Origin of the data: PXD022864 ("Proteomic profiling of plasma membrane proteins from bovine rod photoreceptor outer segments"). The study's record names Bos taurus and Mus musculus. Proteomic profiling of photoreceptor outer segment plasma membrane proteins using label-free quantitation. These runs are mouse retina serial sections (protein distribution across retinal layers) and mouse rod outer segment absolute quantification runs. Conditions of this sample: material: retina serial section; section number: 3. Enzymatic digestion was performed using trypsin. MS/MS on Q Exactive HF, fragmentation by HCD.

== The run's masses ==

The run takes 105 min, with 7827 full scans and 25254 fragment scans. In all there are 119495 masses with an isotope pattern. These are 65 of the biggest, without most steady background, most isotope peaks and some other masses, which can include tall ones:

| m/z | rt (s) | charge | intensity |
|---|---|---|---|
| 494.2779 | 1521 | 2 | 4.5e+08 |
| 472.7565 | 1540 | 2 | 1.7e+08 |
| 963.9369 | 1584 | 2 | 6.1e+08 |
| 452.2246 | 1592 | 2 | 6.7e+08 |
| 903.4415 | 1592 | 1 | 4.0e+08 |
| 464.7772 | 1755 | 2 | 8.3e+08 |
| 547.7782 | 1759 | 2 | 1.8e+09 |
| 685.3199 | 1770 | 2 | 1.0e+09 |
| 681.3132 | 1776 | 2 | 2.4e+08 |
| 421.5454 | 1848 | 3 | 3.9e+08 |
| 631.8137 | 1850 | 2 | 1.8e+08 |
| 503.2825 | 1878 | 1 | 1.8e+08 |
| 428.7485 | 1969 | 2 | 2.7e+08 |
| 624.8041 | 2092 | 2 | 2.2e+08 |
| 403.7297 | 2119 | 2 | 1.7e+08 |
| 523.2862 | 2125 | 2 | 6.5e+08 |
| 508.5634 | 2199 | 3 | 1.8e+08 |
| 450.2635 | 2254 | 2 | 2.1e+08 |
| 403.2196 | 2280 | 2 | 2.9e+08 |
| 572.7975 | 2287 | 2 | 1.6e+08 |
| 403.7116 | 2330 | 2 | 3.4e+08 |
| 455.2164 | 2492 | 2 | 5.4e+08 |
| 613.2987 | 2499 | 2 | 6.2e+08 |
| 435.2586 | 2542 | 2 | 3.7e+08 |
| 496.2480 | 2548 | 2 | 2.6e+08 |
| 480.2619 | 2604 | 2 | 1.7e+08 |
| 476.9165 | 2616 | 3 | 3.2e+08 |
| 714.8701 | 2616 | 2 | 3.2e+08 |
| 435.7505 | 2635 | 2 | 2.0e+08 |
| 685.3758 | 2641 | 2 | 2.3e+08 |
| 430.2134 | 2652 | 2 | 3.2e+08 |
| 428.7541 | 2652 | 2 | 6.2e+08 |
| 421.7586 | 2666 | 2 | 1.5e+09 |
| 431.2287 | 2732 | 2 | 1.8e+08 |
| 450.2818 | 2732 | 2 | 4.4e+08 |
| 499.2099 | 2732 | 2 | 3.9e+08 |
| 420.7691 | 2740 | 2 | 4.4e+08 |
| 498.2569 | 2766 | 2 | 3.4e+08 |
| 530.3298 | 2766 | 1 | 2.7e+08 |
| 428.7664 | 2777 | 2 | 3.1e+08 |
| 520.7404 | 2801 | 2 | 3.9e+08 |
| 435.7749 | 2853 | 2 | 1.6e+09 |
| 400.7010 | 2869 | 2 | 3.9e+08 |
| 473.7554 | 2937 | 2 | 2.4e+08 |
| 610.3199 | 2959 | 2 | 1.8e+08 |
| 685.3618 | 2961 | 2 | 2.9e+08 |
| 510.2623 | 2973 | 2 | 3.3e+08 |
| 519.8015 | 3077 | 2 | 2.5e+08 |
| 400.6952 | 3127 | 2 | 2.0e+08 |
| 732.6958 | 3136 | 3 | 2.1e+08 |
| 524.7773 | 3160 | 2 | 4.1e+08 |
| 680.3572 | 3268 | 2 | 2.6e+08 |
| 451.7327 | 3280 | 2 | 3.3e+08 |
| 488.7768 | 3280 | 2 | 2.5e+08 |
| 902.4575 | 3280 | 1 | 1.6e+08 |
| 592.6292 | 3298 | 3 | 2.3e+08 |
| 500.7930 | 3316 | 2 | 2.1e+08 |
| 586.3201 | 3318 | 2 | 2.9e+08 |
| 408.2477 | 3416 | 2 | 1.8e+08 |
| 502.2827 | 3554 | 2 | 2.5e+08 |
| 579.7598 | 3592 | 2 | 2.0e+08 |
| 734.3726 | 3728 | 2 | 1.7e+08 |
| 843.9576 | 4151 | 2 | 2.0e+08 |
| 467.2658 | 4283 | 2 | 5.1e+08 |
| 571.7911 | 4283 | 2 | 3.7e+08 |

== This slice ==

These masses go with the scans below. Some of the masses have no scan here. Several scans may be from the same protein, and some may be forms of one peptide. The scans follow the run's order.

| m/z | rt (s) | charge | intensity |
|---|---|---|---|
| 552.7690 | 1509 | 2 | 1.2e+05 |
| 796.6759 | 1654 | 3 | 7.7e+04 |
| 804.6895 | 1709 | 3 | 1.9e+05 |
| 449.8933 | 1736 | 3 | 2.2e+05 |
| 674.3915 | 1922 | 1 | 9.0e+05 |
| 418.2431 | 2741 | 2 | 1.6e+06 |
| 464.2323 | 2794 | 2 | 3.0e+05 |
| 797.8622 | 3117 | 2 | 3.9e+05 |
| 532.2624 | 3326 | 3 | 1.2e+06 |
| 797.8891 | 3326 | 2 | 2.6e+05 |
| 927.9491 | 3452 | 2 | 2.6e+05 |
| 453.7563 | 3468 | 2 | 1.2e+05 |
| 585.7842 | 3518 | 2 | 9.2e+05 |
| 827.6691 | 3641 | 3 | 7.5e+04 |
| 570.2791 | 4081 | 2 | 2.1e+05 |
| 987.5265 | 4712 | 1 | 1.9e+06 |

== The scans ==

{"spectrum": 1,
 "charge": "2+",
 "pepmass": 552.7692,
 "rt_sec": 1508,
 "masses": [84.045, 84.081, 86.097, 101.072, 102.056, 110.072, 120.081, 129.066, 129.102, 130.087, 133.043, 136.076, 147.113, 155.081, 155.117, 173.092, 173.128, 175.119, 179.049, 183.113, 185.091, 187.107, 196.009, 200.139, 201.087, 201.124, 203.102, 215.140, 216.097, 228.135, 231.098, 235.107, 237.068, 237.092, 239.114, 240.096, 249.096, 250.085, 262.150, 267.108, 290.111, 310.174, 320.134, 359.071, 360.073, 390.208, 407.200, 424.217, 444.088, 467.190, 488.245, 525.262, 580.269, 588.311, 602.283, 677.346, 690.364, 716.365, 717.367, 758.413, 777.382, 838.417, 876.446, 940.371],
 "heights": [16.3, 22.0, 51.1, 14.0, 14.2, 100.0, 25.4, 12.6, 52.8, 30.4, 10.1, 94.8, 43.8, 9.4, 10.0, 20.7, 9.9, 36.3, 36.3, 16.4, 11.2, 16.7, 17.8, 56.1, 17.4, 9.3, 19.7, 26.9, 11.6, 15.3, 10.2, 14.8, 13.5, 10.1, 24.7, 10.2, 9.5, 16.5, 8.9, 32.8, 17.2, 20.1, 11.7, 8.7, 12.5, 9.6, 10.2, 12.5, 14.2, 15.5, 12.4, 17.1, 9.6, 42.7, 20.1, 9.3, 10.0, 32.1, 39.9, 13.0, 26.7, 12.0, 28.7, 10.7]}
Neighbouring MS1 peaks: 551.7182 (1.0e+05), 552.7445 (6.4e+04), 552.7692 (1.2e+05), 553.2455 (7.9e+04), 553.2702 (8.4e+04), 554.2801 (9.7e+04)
Match: HEAEITNYK [99%]
Protein: A-kinase anchor protein 9 (Akap9, Q70FJ1)
Peak labels: 84.045 imm E-H2O; 84.081 imm K-NH3; 86.097 imm L/I; 102.056 imm E; 110.072 imm H; 129.102 y1-H2O; 130.087 y1-NH3; 136.076 imm Y; 147.113 y1; 239.114 a2; 249.096 b2-H2O; 267.108 b2; 310.174 y2; 320.134 b3-H2O; 407.200 y3-NH3; 424.217 y3; 467.190 b4; 525.262 y4; 580.269 b5; 838.417 y7

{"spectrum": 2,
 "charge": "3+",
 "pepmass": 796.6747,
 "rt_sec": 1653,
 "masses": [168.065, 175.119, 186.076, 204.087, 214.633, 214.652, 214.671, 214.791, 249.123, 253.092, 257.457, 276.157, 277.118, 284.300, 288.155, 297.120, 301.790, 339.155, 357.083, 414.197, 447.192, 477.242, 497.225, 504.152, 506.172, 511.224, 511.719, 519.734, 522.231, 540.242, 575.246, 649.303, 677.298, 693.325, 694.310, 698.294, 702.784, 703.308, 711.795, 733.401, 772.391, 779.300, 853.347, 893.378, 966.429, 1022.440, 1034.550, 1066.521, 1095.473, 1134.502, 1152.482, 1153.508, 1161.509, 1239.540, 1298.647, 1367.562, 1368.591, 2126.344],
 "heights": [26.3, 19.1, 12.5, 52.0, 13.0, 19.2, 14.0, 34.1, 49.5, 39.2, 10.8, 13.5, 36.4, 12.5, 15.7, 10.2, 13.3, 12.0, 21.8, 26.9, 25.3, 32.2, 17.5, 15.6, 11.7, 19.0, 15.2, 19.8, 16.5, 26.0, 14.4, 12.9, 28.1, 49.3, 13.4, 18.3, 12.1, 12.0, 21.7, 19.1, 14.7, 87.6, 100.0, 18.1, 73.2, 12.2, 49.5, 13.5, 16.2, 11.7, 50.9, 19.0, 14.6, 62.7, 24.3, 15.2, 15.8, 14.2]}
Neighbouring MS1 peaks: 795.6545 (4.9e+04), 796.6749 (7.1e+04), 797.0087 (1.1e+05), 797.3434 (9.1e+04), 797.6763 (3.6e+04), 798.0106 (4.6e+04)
Match: HDSSLHTDQQSGELC(+57.02)SESSQR [99%]
Protein: A-kinase anchor protein 9 (Akap9, Q70FJ1)
Peak labels: 175.119 y1; 253.092 b2; 288.155 internal-SSL; 339.155 b6++; 447.192 b8++; 477.242 y4; 511.224 b9++; 522.231 b5-H2O; 540.242 b5; 575.246 b10++; 649.303 a6; 677.298 b6; 693.325 y6; 702.784 b13-H2O++; 711.795 b13++; 853.347 y7; 893.378 b8; 966.429 y8; 1095.473 y9; 1134.502 y10-H2O; 1152.482 y10; 1239.540 y11; 1367.562 y12

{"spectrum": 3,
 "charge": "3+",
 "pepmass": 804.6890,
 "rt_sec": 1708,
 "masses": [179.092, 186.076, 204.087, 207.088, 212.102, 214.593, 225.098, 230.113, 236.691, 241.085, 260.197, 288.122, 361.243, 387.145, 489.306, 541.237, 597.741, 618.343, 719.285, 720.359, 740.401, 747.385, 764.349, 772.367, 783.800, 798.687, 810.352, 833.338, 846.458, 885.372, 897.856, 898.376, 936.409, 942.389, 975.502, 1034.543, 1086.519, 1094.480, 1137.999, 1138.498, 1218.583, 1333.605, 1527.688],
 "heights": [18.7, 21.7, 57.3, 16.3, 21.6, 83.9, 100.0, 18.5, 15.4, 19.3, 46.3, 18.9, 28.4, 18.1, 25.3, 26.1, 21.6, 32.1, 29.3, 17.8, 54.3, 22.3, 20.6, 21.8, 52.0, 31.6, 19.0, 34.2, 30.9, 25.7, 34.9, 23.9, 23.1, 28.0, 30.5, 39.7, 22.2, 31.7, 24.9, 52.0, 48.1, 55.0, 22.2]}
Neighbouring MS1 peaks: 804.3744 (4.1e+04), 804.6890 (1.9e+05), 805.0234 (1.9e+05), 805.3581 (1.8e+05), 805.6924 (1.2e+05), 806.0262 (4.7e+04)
Match: HSSTQTQDGHDDQEVEEQTLK [99%]
Protein: A-kinase anchor protein 9 (Akap9, Q70FJ1)
Peak labels: 207.088 b2-H2O; 212.102 internal-TQ-H2O; 225.098 b2; 230.113 internal-TQ; 260.197 y2; 361.243 y3; 489.306 y4; 541.237 b5; 597.741 b11++; 618.343 y5; 719.285 b13++; 747.385 y6; 764.349 y13++; 783.800 b14++; 798.687 precursor-H2O+++; 833.338 b15++; 846.458 y7; 885.372 b8; 897.856 b16++; 936.409 y16++; 942.389 b9; 975.502 y8; 1086.519 y9-NH3; 1094.480 y19++; 1137.999 y20++; 1138.498 y20++ 13C; 1218.583 y10; 1333.605 y11; 1527.688 y13

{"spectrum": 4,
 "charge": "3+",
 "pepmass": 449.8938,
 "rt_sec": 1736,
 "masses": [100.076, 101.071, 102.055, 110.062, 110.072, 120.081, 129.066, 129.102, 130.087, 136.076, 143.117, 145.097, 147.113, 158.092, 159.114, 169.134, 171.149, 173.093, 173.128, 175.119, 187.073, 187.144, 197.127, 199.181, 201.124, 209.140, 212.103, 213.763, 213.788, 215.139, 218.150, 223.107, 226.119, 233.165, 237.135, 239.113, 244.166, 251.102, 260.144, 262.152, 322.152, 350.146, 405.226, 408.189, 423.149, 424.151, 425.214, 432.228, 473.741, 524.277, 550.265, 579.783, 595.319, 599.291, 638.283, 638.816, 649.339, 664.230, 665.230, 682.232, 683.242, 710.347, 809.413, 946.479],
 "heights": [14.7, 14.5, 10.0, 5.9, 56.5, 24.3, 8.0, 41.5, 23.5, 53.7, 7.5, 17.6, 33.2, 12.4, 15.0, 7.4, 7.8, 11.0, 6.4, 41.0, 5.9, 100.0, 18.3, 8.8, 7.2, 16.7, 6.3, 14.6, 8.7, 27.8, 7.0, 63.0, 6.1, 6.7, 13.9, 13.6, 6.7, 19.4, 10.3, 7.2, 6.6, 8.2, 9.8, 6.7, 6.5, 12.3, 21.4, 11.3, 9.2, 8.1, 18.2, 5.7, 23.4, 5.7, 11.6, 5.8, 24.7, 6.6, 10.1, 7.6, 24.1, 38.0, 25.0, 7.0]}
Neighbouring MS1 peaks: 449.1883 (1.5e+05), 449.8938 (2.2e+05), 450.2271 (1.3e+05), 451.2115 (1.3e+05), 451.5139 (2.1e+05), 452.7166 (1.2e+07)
Match: ATQTHVDAVYSR [99%]
Protein: HEAT repeat-containing protein 5B (Heatr5b, Q8C547)
Peak labels: 101.071 imm Q; 110.072 imm H; 136.076 imm Y; 145.097 a2; 158.092 y1-NH3; 173.093 b2; 175.119 y1; 262.152 y2; 408.189 y3-NH3; 425.214 y3; 473.741 y8++; 524.277 y4; 579.783 y10-NH3++; 595.319 y5; 638.816 y11++; 710.347 y6; 809.413 y7; 946.479 y8

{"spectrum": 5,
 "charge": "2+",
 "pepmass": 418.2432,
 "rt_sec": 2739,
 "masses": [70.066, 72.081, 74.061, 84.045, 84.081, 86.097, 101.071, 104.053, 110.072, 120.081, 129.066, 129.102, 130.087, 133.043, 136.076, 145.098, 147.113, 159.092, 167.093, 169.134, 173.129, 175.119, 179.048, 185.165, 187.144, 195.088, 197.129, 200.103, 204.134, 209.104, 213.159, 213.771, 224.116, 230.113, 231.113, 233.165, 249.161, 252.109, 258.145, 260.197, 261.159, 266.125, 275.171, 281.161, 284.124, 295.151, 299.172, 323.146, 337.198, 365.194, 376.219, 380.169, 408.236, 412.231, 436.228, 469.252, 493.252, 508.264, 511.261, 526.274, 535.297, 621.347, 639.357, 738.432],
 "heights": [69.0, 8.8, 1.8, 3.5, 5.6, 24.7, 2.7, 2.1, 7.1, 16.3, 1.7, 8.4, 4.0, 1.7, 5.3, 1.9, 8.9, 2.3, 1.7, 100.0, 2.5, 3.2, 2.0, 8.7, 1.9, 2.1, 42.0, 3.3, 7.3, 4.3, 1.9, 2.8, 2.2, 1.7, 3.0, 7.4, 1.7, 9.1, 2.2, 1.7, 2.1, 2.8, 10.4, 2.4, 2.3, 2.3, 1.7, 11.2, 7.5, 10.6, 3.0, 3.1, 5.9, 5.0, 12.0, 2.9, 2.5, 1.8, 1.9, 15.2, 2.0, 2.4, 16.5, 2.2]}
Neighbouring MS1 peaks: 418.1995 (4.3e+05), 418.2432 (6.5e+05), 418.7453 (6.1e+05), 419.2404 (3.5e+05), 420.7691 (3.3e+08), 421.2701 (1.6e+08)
Match: VPLDVHR [70%]
Protein: cGMP-dependent protein kinase 2 (Prkg2, Q61410), if the peptide is right
Peak labels: 70.066 imm P; 72.081 imm V; 86.097 imm L/I; 110.072 imm H; 169.134 a2; 175.119 y1; 197.129 b2; 295.151 y2-NH3; 508.264 y4-H2O; 526.274 y4; 621.347 y5-H2O; 639.357 y5

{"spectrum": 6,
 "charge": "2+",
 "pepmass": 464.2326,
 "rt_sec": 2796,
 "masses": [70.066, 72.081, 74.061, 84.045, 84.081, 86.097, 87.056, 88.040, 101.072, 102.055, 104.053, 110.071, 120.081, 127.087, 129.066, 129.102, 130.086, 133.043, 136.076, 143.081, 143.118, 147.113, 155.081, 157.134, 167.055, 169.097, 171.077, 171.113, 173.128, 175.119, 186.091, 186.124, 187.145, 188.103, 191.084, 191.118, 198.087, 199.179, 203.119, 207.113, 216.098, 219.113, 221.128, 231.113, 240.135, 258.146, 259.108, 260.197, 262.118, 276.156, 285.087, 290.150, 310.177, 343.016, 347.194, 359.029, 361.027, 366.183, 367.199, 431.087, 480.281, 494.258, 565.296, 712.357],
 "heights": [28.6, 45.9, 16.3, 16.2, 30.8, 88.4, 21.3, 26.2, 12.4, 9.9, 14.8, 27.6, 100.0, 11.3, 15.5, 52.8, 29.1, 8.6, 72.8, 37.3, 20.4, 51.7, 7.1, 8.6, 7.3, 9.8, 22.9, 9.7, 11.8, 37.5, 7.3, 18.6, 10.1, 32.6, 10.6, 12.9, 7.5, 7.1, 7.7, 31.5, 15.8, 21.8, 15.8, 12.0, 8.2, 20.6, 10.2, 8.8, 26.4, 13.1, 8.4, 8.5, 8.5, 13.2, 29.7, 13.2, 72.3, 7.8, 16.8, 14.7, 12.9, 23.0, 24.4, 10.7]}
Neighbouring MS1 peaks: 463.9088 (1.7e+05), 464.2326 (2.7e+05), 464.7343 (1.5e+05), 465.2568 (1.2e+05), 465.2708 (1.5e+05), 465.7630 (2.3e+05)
Match: NTFAFAEK [99%]
Protein: A-kinase anchor protein 9 (Akap9, Q70FJ1)
Peak labels: 74.061 imm T; 84.045 imm E-H2O; 84.081 imm K-NH3; 87.056 a1; 102.055 imm E; 120.081 imm F; 129.102 y1-H2O; 130.086 y1-NH3; 147.113 y1; 188.103 a2; 198.087 b2-H2O; 216.098 b2; 258.146 y2-H2O; 276.156 y2; 290.150 internal-AFA; 347.194 y3; 366.183 internal-FAF; 494.258 y4; 565.296 y5; 712.357 y6

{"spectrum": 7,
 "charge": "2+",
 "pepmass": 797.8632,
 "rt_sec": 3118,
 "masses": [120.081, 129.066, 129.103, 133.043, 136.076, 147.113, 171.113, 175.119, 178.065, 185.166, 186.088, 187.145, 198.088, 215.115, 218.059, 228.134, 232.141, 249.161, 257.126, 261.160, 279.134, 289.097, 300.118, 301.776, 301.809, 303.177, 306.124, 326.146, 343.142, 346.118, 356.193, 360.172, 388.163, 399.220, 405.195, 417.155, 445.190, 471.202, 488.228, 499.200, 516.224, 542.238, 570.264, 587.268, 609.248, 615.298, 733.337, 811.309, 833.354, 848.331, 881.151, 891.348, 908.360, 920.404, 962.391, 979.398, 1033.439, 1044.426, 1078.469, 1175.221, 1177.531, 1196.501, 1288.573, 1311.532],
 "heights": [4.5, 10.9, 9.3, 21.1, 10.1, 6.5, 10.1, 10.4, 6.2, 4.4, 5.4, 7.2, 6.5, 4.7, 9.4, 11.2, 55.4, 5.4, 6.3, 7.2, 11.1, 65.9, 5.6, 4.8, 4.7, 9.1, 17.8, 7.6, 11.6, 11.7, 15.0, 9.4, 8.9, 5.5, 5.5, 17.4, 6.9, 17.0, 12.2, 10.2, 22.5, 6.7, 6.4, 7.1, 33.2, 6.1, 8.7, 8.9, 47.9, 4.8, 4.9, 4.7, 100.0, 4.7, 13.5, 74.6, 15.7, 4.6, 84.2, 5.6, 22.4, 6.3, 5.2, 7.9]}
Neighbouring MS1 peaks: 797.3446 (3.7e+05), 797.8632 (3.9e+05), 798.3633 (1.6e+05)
Match: LGIDYAEPSC(+57.02)ADAGR [99%]
Protein: Guanine nucleotide-binding protein G(t) subunit alpha-2 (Gnat2, P50149)
Peak labels: 133.043 imm C(cam); 136.076 imm Y; 171.113 b2; 175.119 y1; 215.115 y2-NH3; 232.141 y2; 303.177 y3; 399.220 b4; 833.354 y8; 962.391 y9; 1033.439 y10; 1177.531 b11; 1196.501 y11; 1311.532 y12

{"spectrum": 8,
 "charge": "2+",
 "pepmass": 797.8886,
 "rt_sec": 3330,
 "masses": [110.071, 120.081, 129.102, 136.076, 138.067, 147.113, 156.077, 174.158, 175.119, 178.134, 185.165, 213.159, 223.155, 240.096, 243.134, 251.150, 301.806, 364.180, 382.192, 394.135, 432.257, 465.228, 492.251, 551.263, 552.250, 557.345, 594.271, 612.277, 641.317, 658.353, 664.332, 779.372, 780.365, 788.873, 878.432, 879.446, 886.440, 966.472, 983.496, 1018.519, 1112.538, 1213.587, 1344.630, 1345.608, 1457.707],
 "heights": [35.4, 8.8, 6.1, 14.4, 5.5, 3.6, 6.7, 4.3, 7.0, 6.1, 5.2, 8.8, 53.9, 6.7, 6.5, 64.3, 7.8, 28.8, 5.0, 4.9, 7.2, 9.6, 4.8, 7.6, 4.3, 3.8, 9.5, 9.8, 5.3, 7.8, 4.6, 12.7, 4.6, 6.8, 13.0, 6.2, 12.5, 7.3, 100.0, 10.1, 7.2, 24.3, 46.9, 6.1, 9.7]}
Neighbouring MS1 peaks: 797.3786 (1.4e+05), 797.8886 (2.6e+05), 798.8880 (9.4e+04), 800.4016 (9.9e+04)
Match: HLMTEPPMPEVSAR [99%]
Protein: Protein PTHB1 (Bbs9, Q811G0)
Peak labels: 110.071 imm H; 175.119 y1; 223.155 a2; 251.150 b2; 364.180 b3-H2O; 382.192 b3; 432.257 y4; 465.228 b4-H2O; 492.251 y9++; 552.250 internal-PPMPE; 594.271 b5-H2O; 612.277 b5; 641.317 y6-NH3; 658.353 y6; 788.873 precursor-H2O++; 886.440 y8; 966.472 y9-NH3; 983.496 y9; 1112.538 y10; 1213.587 y11; 1344.630 y12; 1457.707 y13

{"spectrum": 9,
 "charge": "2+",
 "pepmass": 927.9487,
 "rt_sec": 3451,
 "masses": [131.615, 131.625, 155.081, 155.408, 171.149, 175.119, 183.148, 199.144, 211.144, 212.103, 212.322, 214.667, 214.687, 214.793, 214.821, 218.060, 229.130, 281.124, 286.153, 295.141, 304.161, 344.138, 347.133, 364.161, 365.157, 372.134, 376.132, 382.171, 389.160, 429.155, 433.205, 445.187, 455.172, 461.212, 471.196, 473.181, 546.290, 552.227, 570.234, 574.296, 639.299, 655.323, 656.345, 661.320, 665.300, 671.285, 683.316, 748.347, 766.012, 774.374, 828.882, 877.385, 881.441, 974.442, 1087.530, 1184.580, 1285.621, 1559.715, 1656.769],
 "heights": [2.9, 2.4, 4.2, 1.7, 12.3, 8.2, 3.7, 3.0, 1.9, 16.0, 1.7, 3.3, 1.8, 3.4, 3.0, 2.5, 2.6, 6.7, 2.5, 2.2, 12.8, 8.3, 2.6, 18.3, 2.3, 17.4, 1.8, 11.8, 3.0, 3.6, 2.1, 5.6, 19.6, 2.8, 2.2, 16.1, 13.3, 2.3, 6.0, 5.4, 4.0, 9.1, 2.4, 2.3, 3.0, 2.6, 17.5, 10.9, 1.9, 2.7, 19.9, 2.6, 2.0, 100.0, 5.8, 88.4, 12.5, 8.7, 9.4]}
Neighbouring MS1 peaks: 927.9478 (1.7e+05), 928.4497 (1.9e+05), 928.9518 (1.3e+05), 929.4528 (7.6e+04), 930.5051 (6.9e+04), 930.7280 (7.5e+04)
Match: VVPGGC(+57.02)TPIPESDLEER [99%]
Protein: Protein PTHB1 (Bbs9, Q811G0)
Peak labels: 155.081 internal-PG; 171.149 a2; 175.119 y1; 183.148 internal-PI-CO; 199.144 b2; 211.144 internal-PI; 212.103 internal-PGG; 218.060 internal-GC(+57.02); 286.153 y2-H2O; 304.161 y2; 372.134 internal-PGGC(+57.02); 376.132 internal-GGC(+57.02)T; 433.205 y3; 473.181 internal-PGGC(+57.02)T; 546.290 y4; 570.234 internal-PGGC(+57.02)TP; 639.299 internal-PIPESD; 661.320 y5; 671.285 internal-PESDLE; 748.347 y6; 828.882 y15++; 877.385 y7; 974.442 y8; 1087.530 y9; 1184.580 y10; 1285.621 y11; 1559.715 y14; 1656.769 y15

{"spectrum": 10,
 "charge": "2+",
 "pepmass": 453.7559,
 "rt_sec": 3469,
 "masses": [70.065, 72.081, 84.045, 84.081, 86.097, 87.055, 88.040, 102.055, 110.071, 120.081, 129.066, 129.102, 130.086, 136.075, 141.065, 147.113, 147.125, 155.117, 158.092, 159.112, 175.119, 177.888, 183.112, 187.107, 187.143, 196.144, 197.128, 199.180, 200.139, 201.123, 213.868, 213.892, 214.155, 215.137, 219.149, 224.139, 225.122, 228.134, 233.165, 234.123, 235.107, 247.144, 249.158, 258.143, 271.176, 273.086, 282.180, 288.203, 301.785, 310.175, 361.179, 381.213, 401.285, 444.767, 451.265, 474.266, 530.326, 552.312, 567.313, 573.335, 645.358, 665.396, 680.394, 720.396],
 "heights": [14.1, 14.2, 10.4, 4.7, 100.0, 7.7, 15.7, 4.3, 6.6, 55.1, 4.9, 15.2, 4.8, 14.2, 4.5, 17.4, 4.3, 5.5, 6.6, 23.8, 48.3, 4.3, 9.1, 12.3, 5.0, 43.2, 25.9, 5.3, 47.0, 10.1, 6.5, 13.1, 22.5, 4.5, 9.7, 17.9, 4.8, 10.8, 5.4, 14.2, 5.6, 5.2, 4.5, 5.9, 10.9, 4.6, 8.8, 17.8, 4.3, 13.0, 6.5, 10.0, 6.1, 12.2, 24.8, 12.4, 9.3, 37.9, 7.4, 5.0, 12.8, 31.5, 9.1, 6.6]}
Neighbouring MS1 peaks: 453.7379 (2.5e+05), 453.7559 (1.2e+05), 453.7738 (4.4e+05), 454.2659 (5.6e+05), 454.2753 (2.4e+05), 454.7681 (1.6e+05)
Match: SVFVLGER [75%]
Protein: Protein PTHB1 (Bbs9, Q811G0), if the peptide is right
Peak labels: 72.081 imm V; 84.045 imm E-H2O; 86.097 imm L/I; 102.055 imm E; 120.081 imm F; 158.092 y1-NH3; 159.112 a2; 175.119 y1; 187.107 b2; 361.179 y3; 474.266 y4; 573.335 y5; 720.396 y6

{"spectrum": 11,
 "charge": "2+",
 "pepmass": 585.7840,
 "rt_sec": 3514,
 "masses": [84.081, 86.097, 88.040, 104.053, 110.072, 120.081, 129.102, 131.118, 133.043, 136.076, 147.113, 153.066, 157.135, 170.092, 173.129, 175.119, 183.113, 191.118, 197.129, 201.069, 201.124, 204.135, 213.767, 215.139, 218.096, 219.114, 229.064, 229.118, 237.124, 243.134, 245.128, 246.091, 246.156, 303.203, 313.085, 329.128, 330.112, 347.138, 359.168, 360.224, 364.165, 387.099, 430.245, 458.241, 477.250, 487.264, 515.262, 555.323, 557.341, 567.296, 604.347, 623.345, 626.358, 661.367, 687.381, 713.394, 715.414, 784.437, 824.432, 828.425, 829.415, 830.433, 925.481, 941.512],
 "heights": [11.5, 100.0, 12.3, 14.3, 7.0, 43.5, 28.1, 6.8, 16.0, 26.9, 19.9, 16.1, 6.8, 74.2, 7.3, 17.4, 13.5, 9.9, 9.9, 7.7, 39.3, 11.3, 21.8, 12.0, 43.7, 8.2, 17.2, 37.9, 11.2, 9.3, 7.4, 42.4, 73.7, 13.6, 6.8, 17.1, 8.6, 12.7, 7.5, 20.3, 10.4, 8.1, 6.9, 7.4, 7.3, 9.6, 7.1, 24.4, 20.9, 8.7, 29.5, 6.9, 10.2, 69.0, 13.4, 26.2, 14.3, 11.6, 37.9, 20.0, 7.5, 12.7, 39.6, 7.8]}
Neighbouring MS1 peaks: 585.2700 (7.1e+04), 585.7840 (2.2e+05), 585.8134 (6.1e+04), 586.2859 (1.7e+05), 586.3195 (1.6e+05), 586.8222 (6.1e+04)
Match: NMTYGPFGGVK [99%]
Protein: Protein PTHB1 (Bbs9, Q811G0)
Peak labels: 84.081 imm K-NH3; 104.053 imm M; 120.081 imm F; 129.102 y1-H2O; 136.076 imm Y; 147.113 y1; 218.096 a2; 229.064 b2-NH3; 246.091 b2; 303.203 y3; 329.128 b3-H2O; 330.112 b3-NH3; 347.138 b3; 360.224 y4; 458.241 internal-PFGGV; 604.347 y6; 661.367 y7; 824.432 y8; 925.481 y9

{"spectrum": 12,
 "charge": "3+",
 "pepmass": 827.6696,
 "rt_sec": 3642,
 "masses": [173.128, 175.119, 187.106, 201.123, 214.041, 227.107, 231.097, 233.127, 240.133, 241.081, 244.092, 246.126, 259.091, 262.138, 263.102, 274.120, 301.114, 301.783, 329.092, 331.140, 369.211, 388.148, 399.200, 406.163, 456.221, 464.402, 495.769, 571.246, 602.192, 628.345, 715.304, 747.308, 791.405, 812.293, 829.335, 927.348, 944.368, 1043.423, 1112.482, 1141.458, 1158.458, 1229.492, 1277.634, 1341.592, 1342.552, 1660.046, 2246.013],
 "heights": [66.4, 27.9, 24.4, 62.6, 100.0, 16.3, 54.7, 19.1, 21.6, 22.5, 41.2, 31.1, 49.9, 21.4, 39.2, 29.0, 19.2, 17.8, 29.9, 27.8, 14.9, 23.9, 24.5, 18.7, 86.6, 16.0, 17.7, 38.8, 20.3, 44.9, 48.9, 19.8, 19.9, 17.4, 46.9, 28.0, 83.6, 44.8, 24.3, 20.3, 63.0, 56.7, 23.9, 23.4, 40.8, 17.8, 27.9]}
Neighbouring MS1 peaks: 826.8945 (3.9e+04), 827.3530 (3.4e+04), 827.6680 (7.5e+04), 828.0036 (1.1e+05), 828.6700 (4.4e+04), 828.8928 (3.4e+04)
Match: EEFDQGC(+57.02)LC(+57.02)LADVDNSGN(+0.98)GHDK [98%]
Protein: Protein PTHB1 (Bbs9, Q811G0)
Peak labels: 231.097 a2; 241.081 b2-H2O; 244.092 internal-DQ; 246.126 internal-C(+57.02)L-CO; 259.091 b2; 262.138 y2; 263.102 internal-FD; 274.120 internal-C(+57.02)L; 301.114 internal-DQG; 331.140 internal-GC(+57.02)L; 388.148 b3-H2O; 399.200 y3; 406.163 b3; 456.221 y4; 571.246 y5; 715.304 y7; 829.335 y8; 927.348 y9-NH3; 944.368 y9; 1043.423 y10; 1141.458 y11-NH3; 1158.458 y11; 1229.492 y12

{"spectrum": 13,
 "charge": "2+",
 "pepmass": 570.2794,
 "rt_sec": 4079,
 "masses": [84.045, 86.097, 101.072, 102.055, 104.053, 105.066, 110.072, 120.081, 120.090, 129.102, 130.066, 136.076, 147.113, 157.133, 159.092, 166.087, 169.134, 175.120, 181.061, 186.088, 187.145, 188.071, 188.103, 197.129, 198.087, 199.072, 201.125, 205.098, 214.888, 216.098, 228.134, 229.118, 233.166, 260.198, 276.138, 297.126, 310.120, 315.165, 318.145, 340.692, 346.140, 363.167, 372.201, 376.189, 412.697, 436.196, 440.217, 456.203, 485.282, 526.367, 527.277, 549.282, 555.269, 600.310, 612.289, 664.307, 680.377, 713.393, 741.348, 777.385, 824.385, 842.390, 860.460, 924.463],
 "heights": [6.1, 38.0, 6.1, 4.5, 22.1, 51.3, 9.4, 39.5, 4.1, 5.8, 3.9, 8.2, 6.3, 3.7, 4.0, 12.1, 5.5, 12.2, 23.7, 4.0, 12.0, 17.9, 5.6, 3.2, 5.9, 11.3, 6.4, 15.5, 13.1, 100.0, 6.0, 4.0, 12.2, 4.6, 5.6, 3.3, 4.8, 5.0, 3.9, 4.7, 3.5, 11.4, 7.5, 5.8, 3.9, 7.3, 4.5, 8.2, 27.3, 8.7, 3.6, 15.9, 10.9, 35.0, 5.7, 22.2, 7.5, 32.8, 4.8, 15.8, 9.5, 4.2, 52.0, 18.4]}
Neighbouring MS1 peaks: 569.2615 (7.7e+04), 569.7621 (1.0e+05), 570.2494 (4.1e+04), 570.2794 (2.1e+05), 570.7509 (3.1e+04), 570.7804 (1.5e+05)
Match: SQFLDLNM(+15.99)R [99%]
Protein: Guanine nucleotide-binding protein G(t) subunit alpha-2 (Gnat2, P50149)
Peak labels: 84.045 imm Q-NH3; 86.097 imm L/I; 101.072 imm Q; 104.053 imm M; 120.081 imm F; 175.120 y1; 188.103 a2; 198.087 b2-H2O; 199.072 b2-NH3; 216.098 b2; 346.140 b3-NH3; 363.167 b3; 372.201 y3-CH4SO; 376.189 internal-FLD; 436.196 y3; 485.282 y4-CH4SO; 549.282 y4; 600.310 y5-CH4SO; 664.307 y5; 713.393 y6-CH4SO; 777.385 y6; 860.460 y7-CH4SO; 924.463 y7

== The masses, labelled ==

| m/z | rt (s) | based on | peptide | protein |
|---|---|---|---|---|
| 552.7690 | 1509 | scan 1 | HEAEITNYK | Akap9 |
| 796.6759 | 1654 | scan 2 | HDSSLHTDQQSGELC(+57.02)SESSQR | Akap9 |
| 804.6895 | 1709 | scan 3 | HSSTQTQDGHDDQEVEEQTLK | Akap9 |
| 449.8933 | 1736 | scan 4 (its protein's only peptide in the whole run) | ATQTHVDAVYSR | Heatr5b (rests on one peptide) |
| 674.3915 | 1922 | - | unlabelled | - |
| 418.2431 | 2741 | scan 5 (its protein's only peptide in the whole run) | VPLDVHR (uncertain) | Prkg2, if the peptide is right (rests on one peptide) |
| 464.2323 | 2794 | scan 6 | NTFAFAEK | Akap9 |
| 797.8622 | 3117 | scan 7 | LGIDYAEPSC(+57.02)ADAGR | Gnat2 |
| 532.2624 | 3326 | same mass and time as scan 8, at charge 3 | HLMTEPPMPEVSAR | Bbs9 |
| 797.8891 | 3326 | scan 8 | HLMTEPPMPEVSAR | Bbs9 |
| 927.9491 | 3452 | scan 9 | VVPGGC(+57.02)TPIPESDLEER | Bbs9 |
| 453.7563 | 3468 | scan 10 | SVFVLGER (uncertain) | Bbs9, if the peptide is right |
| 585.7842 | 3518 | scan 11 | NMTYGPFGGVK | Bbs9 |
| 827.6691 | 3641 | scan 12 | EEFDQGC(+57.02)LC(+57.02)LADVDNSGN(+0.98)GHDK | Bbs9 |
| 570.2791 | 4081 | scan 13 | SQFLDLNM(+15.99)R | Gnat2 |
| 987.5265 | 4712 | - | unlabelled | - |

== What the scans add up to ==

- Scans 1, 2, 3 and 6: 4 peptides of A-kinase anchor protein 9 (Akap9, Q70FJ1). These scans cover residues 45-65, 568-576, 827-834 and 1641-1661 of its 3797 residues.
- Scans 7 and 13: 2 peptides of Guanine nucleotide-binding protein G(t) subunit alpha-2 (Gnat2, P50149). These scans cover residues 91-105 and 305-313 of its 354 residues.
- Scans 8, 9, 11 and 12: 4 peptides of Protein PTHB1 (Bbs9, Q811G0). These scans cover residues 18-39, 137-147, 837-853 and 867-880 of its 885 residues. Scan 10 may belong here too.